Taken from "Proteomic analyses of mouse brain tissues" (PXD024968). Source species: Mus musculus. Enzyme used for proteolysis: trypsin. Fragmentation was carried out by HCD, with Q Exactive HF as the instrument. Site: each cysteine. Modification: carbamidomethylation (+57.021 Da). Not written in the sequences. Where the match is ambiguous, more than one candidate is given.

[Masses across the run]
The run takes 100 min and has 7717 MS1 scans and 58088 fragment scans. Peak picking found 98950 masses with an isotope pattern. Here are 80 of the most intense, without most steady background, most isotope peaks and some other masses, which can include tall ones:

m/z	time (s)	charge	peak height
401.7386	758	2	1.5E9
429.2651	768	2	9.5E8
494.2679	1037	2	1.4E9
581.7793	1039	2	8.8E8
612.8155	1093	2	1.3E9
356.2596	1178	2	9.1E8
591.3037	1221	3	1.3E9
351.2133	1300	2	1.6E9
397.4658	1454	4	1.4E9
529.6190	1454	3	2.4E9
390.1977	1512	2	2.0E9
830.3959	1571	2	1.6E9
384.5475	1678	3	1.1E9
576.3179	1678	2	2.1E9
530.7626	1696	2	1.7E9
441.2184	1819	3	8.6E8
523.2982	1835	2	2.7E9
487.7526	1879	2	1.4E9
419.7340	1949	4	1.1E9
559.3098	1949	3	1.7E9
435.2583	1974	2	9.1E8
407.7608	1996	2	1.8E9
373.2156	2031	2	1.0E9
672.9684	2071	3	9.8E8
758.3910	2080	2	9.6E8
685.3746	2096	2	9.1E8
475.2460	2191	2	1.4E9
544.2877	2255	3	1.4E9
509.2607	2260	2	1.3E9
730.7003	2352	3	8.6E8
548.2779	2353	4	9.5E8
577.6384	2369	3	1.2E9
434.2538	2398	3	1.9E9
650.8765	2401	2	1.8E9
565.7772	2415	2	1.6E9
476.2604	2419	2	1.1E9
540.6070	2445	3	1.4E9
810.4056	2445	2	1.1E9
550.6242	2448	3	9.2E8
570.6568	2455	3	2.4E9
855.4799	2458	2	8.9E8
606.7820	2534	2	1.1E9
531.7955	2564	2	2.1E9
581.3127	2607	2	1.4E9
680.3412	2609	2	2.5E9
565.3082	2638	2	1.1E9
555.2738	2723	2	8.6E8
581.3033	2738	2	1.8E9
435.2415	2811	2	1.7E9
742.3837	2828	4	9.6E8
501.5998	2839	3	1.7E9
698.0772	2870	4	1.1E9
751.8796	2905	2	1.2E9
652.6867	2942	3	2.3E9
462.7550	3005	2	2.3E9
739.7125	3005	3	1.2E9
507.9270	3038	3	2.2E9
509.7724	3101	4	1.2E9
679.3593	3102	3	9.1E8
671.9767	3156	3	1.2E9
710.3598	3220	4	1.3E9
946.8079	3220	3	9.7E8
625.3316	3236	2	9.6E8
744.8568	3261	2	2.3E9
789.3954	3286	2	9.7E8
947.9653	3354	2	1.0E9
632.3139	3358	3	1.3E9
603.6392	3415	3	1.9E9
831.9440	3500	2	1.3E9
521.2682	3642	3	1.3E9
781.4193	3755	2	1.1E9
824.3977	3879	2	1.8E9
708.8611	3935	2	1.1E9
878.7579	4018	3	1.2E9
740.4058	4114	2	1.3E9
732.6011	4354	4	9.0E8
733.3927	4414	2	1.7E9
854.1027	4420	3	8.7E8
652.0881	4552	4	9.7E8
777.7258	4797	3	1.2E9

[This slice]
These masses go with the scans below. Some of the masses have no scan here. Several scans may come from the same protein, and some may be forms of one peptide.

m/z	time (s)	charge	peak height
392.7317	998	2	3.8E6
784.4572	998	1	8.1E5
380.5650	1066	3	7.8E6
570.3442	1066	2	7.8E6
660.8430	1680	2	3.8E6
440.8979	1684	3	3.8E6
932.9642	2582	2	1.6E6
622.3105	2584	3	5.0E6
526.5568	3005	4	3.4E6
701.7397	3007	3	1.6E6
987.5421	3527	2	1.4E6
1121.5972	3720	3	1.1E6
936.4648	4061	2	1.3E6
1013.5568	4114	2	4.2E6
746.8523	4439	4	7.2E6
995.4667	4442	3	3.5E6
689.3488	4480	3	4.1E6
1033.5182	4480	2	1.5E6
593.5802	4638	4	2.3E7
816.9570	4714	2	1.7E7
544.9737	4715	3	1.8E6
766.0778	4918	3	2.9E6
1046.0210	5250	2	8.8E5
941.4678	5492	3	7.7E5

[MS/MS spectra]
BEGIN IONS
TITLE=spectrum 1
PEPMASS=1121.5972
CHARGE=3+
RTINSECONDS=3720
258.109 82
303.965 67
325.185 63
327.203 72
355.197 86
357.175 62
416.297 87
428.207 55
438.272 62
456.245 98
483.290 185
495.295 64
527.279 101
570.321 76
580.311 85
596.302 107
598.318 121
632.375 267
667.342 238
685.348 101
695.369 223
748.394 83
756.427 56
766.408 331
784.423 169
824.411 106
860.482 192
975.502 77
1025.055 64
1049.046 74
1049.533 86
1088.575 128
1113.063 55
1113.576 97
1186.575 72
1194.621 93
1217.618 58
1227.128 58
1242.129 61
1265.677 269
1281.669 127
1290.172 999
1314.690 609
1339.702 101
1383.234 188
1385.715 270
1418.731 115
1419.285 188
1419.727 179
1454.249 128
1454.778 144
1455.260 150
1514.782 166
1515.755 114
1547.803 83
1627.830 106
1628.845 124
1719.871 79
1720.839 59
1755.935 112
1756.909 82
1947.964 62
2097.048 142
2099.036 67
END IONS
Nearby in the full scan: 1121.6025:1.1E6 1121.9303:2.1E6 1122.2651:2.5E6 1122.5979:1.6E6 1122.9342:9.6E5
Rank 1: VGLGEAASVPGTVKPEDKLEAPELDLDSELRK
How sure: near certain, 99%
Competing matches: nothing close
Peak assignments: 416.297 [y3]; 632.375 [y5]; 860.482 [y7]; 975.502 [y8]; 1088.575 [y9]; 1217.618 [y10]; 1314.690 [y11]; 1385.715 [y12]; 1514.782 [y13]; 1627.830 [y14]; 1755.935 [y15]; 2097.048 [y18]; 1049.046 [y18^2]; 1113.063 [y19^2]; 1290.172 [y23^2]; 1339.702 [y24^2]; 1383.234 [y25^2]; 1418.731 [y26^2]; 1454.249 [y27^2]; 327.203 [b4]; 456.245 [b5]; 527.279 [b6]; 598.318 [b7]; 685.348 [b8]; 784.423 [b9]; 1025.055 [b21^2]; 1194.621 [b24^2]; 1281.669 [y23-17^2]; 580.311 [b7-18]; 667.342 [b8-18]; 766.408 [b9-18]; 570.321 [a7]; 258.109 [GEA internal]; 355.197 [KPE internal]; 357.175 [GLGE internal]; 483.290 [PGTVK internal]; 1628.845 [y14+i]

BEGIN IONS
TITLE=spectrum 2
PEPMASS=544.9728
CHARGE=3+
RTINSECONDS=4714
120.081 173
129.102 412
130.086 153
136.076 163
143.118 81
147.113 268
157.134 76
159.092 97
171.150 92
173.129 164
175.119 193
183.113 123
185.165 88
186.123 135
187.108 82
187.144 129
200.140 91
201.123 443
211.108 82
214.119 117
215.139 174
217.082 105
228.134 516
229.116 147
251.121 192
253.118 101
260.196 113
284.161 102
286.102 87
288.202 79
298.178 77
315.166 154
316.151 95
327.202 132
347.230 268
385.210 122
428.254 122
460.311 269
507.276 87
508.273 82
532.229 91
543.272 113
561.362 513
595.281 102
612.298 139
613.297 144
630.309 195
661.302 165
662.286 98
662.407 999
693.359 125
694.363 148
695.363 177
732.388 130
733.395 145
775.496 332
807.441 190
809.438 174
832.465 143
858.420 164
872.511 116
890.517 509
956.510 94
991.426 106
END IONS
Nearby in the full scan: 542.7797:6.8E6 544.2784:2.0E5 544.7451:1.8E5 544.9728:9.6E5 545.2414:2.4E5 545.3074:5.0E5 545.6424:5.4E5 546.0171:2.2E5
Rank 1: INVTDSLDLTTLSIK
How sure: near certain, 99%
Competing matches: nothing close
Peak assignments: 147.113 [y1]; 260.196 [y2]; 347.230 [y3]; 460.311 [y4]; 561.362 [y5]; 662.407 [y6]; 775.496 [y7]; 890.517 [y8]; 507.276 [y14^3]; 228.134 [b2]; 327.202 [b3]; 428.254 [b4]; 543.272 [b5]; 630.309 [b6]; 858.420 [b8]; 129.102 [y1-18]; 130.086 [y1-17]; 872.511 [y8-18]; 211.108 [b2-17]; 612.298 [b6-18]; 200.140 [a2]; 173.129 [VT-28 internal]; 183.113 [VT-18 internal]; 186.123 [NV-28 internal]; 187.144 [LT-28 internal]; 201.123 [VT internal]; 214.119 [NV internal]; 215.139 [LT internal]; 217.082 [TD internal]; 229.116 [LD internal]; 315.166 [NVT internal]; 316.151 [VTD internal]

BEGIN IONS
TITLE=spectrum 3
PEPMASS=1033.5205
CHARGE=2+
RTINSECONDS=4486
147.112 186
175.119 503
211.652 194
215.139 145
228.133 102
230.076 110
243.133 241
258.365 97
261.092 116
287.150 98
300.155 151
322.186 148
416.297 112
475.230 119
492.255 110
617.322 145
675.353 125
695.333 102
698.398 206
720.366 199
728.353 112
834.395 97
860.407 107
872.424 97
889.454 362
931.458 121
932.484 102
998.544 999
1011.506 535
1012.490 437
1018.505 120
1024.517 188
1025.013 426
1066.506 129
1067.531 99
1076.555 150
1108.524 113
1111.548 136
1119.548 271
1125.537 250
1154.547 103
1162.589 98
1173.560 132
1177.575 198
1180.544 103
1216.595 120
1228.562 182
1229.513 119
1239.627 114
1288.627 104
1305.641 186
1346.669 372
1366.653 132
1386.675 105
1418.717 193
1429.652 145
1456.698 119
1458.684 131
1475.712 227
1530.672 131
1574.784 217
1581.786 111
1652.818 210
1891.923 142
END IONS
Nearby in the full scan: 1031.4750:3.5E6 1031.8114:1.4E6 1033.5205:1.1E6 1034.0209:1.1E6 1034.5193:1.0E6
Rank 1: TSFRVENLTEGAIYYFR
How sure: near certain, 99%
Competing matches: nothing close
Peak assignments: 175.119 [y1]; 322.186 [y2]; 889.454 [y7]; 1018.505 [y8]; 1119.548 [y9]; 1346.669 [y11]; 1475.712 [y12]; 1574.784 [y13]; 492.255 [b4]; 720.366 [b6]; 1177.575 [b10]; 1305.641 [b12]; 1418.717 [b13]; 1581.786 [b14]; 1891.923 [b16]; 872.424 [y7-17]; 1458.684 [y12-17]; 475.230 [b4-17]; 1216.595 [b11-18]; 1288.627 [b12-17]; 1024.517 [precursor-18^2]; 1025.013 [precursor-17^2]

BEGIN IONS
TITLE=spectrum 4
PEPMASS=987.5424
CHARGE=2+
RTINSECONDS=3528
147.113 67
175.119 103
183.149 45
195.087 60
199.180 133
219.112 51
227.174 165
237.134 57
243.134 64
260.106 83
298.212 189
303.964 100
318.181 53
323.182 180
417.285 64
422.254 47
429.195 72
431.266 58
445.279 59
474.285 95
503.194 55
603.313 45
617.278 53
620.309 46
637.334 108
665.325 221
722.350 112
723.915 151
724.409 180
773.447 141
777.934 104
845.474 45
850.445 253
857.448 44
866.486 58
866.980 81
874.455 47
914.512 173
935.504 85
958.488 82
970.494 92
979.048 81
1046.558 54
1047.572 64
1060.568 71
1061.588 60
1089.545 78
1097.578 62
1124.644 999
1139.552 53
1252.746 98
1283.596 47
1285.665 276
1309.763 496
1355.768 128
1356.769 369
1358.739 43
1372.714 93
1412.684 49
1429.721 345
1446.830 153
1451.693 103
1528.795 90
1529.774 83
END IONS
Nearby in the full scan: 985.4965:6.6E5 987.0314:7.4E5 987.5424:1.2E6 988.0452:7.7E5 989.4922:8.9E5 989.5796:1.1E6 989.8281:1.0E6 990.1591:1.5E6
Rank 1: LEADVHGKPLPTIEWLR
How sure: near certain, 99%
Competing matches: nothing close
Peak assignments: 175.119 [y1]; 474.285 [y3]; 914.512 [y7]; 1124.644 [y9]; 1252.746 [y10]; 1309.763 [y11]; 1446.830 [y12]; 723.915 [y12^2]; 773.447 [y13^2]; 866.486 [y15^2]; 243.134 [b2]; 429.195 [b4]; 665.325 [b6]; 722.350 [b7]; 850.445 [b8]; 1060.568 [b10]; 637.334 [a6]; 979.048 [precursor-17^2]; 195.087 [HG internal]; 237.134 [VH internal]; 323.182 [HGK internal]; 422.254 [VHGK internal]

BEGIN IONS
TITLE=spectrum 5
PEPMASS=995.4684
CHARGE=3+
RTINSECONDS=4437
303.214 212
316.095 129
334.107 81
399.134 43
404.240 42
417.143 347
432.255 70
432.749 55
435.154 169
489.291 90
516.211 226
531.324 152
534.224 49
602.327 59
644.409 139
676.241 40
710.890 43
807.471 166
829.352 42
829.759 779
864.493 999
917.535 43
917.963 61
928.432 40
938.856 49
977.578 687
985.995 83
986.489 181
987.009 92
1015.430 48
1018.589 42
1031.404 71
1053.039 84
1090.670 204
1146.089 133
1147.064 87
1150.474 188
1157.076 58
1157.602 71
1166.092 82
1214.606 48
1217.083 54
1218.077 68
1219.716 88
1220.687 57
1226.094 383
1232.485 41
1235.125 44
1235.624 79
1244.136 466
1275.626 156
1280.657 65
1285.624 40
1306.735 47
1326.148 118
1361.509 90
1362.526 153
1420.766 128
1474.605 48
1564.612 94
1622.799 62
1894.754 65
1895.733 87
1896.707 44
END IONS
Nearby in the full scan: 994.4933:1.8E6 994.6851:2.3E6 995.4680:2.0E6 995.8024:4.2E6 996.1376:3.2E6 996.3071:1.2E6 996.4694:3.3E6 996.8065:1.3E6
Rank 1: DSMTVCWNRPDSDGGSEIIGYIVEKR
How sure: near certain, 99%
Competing matches: nothing close
Peak assignments: 303.214 [y2]; 432.255 [y3]; 531.324 [y4]; 644.409 [y5]; 807.471 [y6]; 404.240 [y6^2]; 864.493 [y7]; 432.749 [y7^2]; 977.578 [y8]; 489.291 [y8^2]; 1090.670 [y9]; 1219.716 [y10]; 1306.735 [y11]; 1420.766 [y13]; 710.890 [y13^2]; 917.963 [y17^2]; 1053.039 [y19^2]; 1146.089 [y20^2]; 1226.094 [y21^2]; 1275.626 [y22^2]; 1326.148 [y23^2]; 334.107 [b3]; 435.154 [b4]; 534.224 [b5]; 1150.474 [b9]; 1564.612 [b13]; 1894.754 [b17]; 987.009 [y18-18^2]; 1217.083 [y21-18^2]; 316.095 [b3-18]; 417.143 [b4-18]; 516.211 [b5-18]; 676.241 [b6-18]; 938.856 [b17-18^2]

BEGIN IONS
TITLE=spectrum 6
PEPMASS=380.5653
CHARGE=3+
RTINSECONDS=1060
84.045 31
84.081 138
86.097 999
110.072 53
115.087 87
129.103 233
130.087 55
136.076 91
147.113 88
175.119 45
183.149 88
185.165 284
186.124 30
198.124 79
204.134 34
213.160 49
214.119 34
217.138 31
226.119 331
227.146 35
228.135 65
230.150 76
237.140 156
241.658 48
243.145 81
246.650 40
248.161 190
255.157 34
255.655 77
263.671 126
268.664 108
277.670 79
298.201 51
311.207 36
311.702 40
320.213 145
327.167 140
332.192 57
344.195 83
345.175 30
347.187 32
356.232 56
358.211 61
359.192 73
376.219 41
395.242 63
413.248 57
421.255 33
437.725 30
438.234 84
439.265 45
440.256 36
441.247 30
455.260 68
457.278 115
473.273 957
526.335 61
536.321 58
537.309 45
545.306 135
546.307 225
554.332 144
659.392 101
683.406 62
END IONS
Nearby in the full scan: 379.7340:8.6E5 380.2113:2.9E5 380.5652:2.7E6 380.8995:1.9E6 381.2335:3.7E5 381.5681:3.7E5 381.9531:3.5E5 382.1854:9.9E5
Rank 1: LNKTPIPQTK
How sure: near certain, 99%
Competing matches: nothing close
Peak assignments: 147.113 [y1]; 248.161 [y2]; 376.219 [y3]; 473.273 [y4]; 237.140 [y4^2]; 683.406 [y6]; 228.135 [b2]; 356.232 [b3]; 457.278 [b4]; 554.332 [b5]; 277.670 [b5^2]; 129.103 [y1-18]; 130.087 [y1-17]; 230.150 [y2-18]; 358.211 [y3-18]; 359.192 [y3-17]; 455.260 [y4-18]; 439.265 [b4-18]; 440.256 [b4-17]; 536.321 [b5-18]; 537.309 [b5-17]; 268.664 [b5-18^2]; 526.335 [a5]; 198.124 [PQ-28 internal]; 226.119 [PQ internal]; 243.145 [NK internal]; 327.167 [PQT internal]; 344.195 [NKT internal]; 441.247 [NKTP internal]; 84.045 [imm. Q-17]; 84.081 [imm. K-17]; 86.097 [imm. L/I]

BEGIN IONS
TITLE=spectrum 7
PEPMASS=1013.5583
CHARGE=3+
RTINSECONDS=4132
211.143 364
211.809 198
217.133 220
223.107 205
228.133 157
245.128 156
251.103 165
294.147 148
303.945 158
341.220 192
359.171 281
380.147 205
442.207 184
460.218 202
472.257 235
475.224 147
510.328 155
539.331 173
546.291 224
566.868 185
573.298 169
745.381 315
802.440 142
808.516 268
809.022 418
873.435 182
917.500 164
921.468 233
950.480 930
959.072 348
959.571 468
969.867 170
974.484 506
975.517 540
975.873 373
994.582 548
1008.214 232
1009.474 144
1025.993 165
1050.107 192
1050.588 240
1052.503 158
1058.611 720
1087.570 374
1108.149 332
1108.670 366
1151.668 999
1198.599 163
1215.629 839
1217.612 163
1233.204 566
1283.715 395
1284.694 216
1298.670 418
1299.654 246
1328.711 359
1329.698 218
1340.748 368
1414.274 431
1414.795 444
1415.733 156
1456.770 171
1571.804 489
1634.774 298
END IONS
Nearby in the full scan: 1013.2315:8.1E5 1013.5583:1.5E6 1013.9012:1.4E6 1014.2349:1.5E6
Rank 1: LPFNTYSVQAGEDLKIEIPVIGRPRPK as its M+1 isotope
How sure: very likely, 85%
Competing matches: something else, long shot, 15%
Peak assignments: 510.328 [y9^2]; 566.868 [y10^2]; 808.516 [y14^2]; 959.072 [y17^2]; 994.582 [y18^2]; 1058.611 [y19^2]; 1108.149 [y20^2]; 1151.668 [y21^2]; 1233.204 [y22^2]; 1283.715 [y23^2]; 1340.748 [y24^2]; 1414.274 [y25^2]; 211.143 [b2]; 472.257 [b4]; 573.298 [b5]; 1050.107 [y19-17^2]; 359.171 [PFN internal]; 460.218 [PFNT internal]; 809.022 [y14^2+i]; 959.571 [y17^2+i]

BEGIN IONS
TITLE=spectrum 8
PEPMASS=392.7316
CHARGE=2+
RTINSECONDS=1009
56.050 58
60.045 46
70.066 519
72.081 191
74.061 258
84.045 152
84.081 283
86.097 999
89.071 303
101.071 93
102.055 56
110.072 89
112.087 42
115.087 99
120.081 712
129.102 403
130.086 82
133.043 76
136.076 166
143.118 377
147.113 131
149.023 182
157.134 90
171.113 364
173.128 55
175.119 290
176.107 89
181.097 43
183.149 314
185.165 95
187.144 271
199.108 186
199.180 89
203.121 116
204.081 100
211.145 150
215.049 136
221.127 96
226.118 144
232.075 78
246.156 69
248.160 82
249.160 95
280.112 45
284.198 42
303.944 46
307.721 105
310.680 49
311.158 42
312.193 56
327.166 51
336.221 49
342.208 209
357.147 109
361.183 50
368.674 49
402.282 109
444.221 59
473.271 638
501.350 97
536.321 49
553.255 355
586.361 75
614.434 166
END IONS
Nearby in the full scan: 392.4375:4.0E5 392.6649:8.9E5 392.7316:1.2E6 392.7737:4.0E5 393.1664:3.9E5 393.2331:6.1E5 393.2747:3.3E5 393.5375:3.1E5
Compared with scan 6, the neutral mass is about 355.23 Da lighter. The peaks in common include that scan's y1, y2 and y4. Shifted by that mass: scan 6's b5 to 199.108 (b2 here).
Rank 1: TPIPQTK
How sure: near certain, 99%
Competing matches: nothing close
Peak assignments: 147.113 [y1]; 248.160 [y2]; 473.271 [y4]; 586.361 [y5]; 342.208 [y6^2]; 199.108 [b2]; 312.193 [b3]; 129.102 [y1-18]; 130.086 [y1-17]; 181.097 [b2-18]; 74.061 [a1]; 171.113 [a2]; 284.198 [a3]; 327.166 [PQT internal]; 70.066 [imm. P]; 84.045 [imm. Q-17]; 84.081 [imm. K-17]; 86.097 [imm. L/I]; 101.071 [imm. Q]

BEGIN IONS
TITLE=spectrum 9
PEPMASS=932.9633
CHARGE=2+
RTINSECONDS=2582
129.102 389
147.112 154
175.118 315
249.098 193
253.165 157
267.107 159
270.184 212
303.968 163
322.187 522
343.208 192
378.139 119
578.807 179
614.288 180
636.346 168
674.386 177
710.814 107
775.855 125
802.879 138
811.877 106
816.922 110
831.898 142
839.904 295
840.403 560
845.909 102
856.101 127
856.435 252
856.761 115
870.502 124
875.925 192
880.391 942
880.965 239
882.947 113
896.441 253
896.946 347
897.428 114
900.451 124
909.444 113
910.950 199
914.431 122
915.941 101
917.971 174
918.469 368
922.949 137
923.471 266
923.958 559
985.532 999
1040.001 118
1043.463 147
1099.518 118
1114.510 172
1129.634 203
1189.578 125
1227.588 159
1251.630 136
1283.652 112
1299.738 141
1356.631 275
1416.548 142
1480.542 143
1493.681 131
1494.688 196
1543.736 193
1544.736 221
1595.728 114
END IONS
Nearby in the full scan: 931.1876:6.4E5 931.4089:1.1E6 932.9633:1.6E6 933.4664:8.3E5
Rank 1: LRVTGLTEDHEYEFR
How sure: very likely, 90%
Competing matches: nothing close
Peak assignments: 175.118 [y1]; 322.187 [y2]; 614.288 [y4]; 880.391 [y6]; 1595.728 [y13]; 870.502 [b8]; 985.532 [b9]; 1251.630 [b11]; 1543.736 [b13]; 845.909 [b14^2]; 253.165 [b2-17]; 923.958 [precursor-18^2]; 1544.736 [b13+i]

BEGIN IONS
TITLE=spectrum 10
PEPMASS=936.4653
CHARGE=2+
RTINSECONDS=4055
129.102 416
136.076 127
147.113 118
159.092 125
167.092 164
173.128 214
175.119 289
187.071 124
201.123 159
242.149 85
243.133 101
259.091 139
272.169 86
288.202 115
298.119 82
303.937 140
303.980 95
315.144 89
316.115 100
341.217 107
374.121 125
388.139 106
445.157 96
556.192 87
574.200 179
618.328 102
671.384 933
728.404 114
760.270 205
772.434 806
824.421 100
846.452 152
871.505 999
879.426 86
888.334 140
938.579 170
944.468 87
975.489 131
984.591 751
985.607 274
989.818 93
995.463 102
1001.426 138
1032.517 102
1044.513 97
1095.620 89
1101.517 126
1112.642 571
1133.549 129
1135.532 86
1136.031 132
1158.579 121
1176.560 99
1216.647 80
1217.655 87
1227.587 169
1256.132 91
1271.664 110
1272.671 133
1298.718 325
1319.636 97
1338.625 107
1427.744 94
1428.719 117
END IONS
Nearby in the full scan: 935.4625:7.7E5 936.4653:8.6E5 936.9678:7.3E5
Rank 1: ADEEEWQIVTPQTGLR
How sure: very likely, 90%
Competing matches: nothing close
Peak assignments: 175.119 [y1]; 288.202 [y2]; 671.384 [y6]; 772.434 [y7]; 871.505 [y8]; 984.591 [y9]; 1112.642 [y10]; 1298.718 [y11]; 1427.744 [y12]; 187.071 [b2]; 316.115 [b3]; 445.157 [b4]; 574.200 [b5]; 760.270 [b6]; 888.334 [b7]; 1001.426 [b8]; 1095.620 [y10-17]; 556.192 [b5-18]; 173.128 [VT-28 internal]; 201.123 [VT internal]; 242.149 [QI internal]; 259.091 [EE internal]; 315.144 [WQ internal]; 341.217 [QIV internal]; 374.121 [DEE internal]; 159.092 [imm. W]

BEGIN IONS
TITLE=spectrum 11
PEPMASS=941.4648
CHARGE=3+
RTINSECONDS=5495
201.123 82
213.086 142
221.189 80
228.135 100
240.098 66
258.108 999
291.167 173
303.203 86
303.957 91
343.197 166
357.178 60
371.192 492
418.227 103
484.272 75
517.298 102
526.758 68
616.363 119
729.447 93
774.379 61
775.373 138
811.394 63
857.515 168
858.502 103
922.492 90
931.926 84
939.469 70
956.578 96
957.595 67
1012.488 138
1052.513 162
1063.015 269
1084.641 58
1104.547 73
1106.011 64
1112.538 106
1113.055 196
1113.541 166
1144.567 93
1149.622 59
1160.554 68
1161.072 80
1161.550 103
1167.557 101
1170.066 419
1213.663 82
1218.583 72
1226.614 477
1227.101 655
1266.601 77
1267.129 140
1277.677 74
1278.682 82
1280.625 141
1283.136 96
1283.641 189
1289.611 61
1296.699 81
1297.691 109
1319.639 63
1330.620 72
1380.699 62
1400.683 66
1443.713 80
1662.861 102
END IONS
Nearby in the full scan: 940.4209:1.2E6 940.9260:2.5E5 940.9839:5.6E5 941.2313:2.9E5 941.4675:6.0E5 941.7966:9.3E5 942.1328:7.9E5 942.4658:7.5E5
Rank 1: unassigned

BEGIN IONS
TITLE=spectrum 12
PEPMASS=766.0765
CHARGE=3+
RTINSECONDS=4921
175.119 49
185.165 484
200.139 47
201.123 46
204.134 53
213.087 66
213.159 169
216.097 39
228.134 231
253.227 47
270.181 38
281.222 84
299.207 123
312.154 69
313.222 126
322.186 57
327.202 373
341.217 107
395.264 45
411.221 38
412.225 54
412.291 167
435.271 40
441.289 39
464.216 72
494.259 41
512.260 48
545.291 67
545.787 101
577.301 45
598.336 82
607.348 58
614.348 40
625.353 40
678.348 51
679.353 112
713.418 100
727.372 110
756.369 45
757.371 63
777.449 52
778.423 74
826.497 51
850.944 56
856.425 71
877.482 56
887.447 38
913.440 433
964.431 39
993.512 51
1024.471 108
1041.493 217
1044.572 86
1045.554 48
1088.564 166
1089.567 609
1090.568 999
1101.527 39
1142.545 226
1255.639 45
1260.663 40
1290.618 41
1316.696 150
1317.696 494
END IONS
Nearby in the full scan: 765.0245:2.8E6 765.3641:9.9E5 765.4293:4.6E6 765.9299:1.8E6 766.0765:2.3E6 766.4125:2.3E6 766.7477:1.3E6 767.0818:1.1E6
Rank 1: VKSLDAVITNLTQGEEYLFR
How sure: near certain, 99%
Competing matches: nothing close
Peak assignments: 175.119 [y1]; 322.186 [y2]; 435.271 [y3]; 598.336 [y4]; 727.372 [y5]; 856.425 [y6]; 913.440 [y7]; 1041.493 [y8]; 1142.545 [y9]; 1255.639 [y10]; 614.348 [b6]; 713.418 [b7]; 826.497 [b8]; 1024.471 [y8-17]; 1090.568 [y19-17^2]

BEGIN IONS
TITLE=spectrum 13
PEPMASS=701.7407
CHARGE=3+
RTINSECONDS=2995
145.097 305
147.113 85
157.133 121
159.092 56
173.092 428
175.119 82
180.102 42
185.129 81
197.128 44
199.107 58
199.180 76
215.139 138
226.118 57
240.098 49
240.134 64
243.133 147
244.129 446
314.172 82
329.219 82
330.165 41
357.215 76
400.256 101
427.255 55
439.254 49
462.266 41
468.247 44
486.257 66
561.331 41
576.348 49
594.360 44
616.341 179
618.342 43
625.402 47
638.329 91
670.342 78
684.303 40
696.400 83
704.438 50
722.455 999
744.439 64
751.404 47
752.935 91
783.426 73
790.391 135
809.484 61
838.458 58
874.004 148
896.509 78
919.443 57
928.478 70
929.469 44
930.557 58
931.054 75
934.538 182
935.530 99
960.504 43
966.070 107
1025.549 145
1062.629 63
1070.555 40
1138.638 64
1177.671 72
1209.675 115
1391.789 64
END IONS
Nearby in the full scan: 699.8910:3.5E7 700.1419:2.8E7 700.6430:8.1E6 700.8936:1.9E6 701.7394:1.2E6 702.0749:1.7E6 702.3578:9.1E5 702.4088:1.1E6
Rank 1: TAAIEIITLDKPDPPKGPVK
How sure: near certain, 99%
Competing matches: nothing close
Peak assignments: 147.113 [y1]; 400.256 [y4]; 625.402 [y6]; 722.455 [y7]; 934.538 [y9]; 1062.629 [y10]; 1177.671 [y11]; 1391.789 [y13]; 696.400 [y13^2]; 752.935 [y14^2]; 809.484 [y15^2]; 874.004 [y16^2]; 930.557 [y17^2]; 966.070 [y18^2]; 173.092 [b2]; 244.129 [b3]; 357.215 [b4]; 486.257 [b5]; 744.439 [y14-17^2]; 226.118 [b3-18]; 468.247 [b5-18]; 145.097 [a2]; 329.219 [a4]; 157.133 [AI-28 internal]; 185.129 [AI internal]; 197.128 [PV internal]; 215.139 [IT internal]; 243.133 [IE internal]; 314.172 [AIE internal]; 330.165 [TLD internal]; 427.255 [AIEI internal]; 576.348 [PPKGPV internal]; 931.054 [y17^2+i]

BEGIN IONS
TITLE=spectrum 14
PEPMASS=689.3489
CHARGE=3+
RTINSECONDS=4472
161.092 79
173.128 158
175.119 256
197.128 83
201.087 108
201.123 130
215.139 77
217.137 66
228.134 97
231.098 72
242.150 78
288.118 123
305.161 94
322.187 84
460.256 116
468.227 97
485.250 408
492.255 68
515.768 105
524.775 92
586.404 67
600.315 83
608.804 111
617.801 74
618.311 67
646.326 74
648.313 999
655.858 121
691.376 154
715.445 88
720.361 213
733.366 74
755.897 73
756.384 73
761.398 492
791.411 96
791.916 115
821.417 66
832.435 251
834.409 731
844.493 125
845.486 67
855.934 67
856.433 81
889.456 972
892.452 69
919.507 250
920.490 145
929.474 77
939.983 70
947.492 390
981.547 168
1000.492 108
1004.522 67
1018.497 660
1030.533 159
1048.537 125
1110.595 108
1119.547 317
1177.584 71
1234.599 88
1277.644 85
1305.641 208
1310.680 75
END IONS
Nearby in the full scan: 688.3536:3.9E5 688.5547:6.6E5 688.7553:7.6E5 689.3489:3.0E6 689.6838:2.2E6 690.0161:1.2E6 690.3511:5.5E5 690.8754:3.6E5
Same neutral mass as scan 3, in a different charge state and at about the same time. The peaks in common include scan 3's b6, b10, b12, y1, y2, y7, y8 and y9.
Rank 1: TSFRVENLTEGAIYYFR
How sure: near certain, 99%
Competing matches: nothing close
Peak assignments: 175.119 [y1]; 322.187 [y2]; 485.250 [y3]; 648.313 [y4]; 761.398 [y5]; 832.435 [y6]; 889.456 [y7]; 1018.497 [y8]; 1119.547 [y9]; 492.255 [b4]; 720.361 [b6]; 834.409 [b7]; 947.492 [b8]; 1048.537 [b9]; 524.775 [b9^2]; 1177.584 [b10]; 1234.599 [b11]; 617.801 [b11^2]; 1305.641 [b12]; 305.161 [y2-17]; 468.227 [y3-17]; 1000.492 [y8-18]; 929.474 [b8-18]; 1030.533 [b9-18]; 515.768 [b9-18^2]; 608.804 [b11-18^2]; 161.092 [a2]; 1277.644 [a12]; 197.128 [LT-18 internal]; 215.139 [LT internal]; 228.134 [NL internal]; 231.098 [TE internal]; 242.150 [GAI internal]; 288.118 [TEG internal]

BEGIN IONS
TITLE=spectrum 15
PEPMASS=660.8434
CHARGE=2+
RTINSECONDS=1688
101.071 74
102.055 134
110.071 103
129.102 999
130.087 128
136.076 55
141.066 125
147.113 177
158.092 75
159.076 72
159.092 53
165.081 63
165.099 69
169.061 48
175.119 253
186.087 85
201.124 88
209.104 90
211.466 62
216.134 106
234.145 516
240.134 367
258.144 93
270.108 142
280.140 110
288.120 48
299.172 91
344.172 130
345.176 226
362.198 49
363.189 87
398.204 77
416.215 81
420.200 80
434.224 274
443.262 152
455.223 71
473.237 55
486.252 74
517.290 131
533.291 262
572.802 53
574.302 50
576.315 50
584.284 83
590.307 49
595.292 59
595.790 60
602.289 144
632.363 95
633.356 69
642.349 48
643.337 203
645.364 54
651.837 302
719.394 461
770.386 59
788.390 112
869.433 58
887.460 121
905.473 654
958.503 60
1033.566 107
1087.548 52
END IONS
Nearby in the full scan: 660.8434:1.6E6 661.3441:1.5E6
Rank 1: GTEKWSVVAESK
How sure: near certain, 99%
Competing matches: nothing close
Peak assignments: 147.113 [y1]; 234.145 [y2]; 363.189 [y3]; 434.224 [y4]; 533.291 [y5]; 632.363 [y6]; 719.394 [y7]; 905.473 [y8]; 1033.566 [y9]; 517.290 [y9^2]; 159.076 [b2]; 288.120 [b3]; 416.215 [b4]; 602.289 [b5]; 788.390 [b7]; 887.460 [b8]; 958.503 [b9]; 1087.548 [b10]; 129.102 [y1-18]; 130.087 [y1-17]; 216.134 [y2-18]; 345.176 [y3-18]; 572.802 [y10-18^2]; 141.066 [b2-18]; 270.108 [b3-18]; 398.204 [b4-18]; 584.284 [b5-18]; 770.386 [b7-18]; 574.302 [a5]; 651.837 [precursor-18^2]; 240.134 [EK-18 internal]; 258.144 [EK internal]; 102.055 [imm. E]; 159.092 [imm. W]

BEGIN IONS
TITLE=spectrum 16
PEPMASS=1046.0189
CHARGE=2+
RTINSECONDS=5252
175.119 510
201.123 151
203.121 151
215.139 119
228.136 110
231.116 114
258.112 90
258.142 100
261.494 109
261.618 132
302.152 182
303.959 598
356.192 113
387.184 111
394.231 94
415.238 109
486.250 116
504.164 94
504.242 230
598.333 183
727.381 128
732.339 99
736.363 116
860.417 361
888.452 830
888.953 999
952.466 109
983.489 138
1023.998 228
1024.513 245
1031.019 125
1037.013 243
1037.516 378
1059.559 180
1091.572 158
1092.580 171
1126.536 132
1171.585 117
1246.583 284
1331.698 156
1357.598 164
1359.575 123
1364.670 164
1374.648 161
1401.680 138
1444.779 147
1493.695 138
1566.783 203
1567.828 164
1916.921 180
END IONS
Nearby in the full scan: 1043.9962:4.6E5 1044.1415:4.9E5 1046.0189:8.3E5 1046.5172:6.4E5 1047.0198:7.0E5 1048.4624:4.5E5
Rank 1: SLDAVITNLTQGEEYLFR, carrying a sodium ion in place of a proton (+21.982 Da) at an undetermined site
How sure: long shot, 20%
Competing matches: AELQRAM[Oxidation]SKANSEVAQWR, long shot, 15%; something else, likely, 65%
Peak assignments for the leading candidate: 175.119 [y1]; 598.333 [y4]; 727.381 [y5]; 888.452 [y15^2]; 201.123 [b2]; 387.184 [b4]; 486.250 [b5]; 1364.670 [b13]; 1493.695 [b14]; 1916.921 [b17]; 1374.648 [y11-17]; 1037.013 [precursor-18^2]; 1037.516 [precursor-17^2]; 888.953 [y15^2+i]

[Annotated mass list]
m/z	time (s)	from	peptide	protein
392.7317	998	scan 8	TPIPQTK	Ttn
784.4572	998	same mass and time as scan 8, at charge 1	TPIPQTK	Ttn
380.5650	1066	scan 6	LNKTPIPQTK	Ttn
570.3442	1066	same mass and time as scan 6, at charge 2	LNKTPIPQTK	Ttn
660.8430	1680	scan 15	GTEKWSVVAESK	Ttn
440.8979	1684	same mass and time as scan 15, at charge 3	GTEKWSVVAESK	Ttn
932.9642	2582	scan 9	LRVTGLTEDHEYEFR	Ttn
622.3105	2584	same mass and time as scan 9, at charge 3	LRVTGLTEDHEYEFR	Ttn
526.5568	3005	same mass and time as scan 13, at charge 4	TAAIEIITLDKPDPPKGPVK	Ttn
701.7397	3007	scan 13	TAAIEIITLDKPDPPKGPVK	Ttn
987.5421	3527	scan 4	LEADVHGKPLPTIEWLR	Ttn
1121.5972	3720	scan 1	VGLGEAASVPGTVKPEDKLEAPELDLDSELRK	Ttn
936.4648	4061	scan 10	ADEEEWQIVTPQTGLR	Ttn
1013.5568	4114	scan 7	LPFNTYSVQAGEDLKIEIPVIGRPRPK as its M+1 isotope	Ttn
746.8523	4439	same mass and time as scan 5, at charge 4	DSMTVCWNRPDSDGGSEIIGYIVEKR	Ttn
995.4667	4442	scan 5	DSMTVCWNRPDSDGGSEIIGYIVEKR	Ttn
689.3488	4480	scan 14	TSFRVENLTEGAIYYFR	Ttn
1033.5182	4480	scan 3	TSFRVENLTEGAIYYFR	Ttn
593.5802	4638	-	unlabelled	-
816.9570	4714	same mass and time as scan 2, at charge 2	INVTDSLDLTTLSIK	Ttn
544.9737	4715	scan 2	INVTDSLDLTTLSIK	Ttn
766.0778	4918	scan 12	VKSLDAVITNLTQGEEYLFR	Ttn
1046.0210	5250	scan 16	SLDAVITNLTQGEEYLFR with a sodium ion in place of a proton (+21.982 Da); the site is not settled (only a guess)	Ttn, if the peptide is right
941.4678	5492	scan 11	unlabelled	-

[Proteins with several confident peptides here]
- Scans 1, 2, 3, 4, 5, 6, 7, 8, 9, 10, 12, 13, 14 and 15: 13 peptides of Titin (Ttn, A2ASS6). These scans cover residues 24179-24188, 24972-24991, 25065-25079, 25101-25120, 25434-25450, 25622-25647, 25667-25681, 25750-25765, 25790-25821, 25961-25977, 26044-26055 and 26105-26131 of its 35213 residues. Scan 16 may belong here too.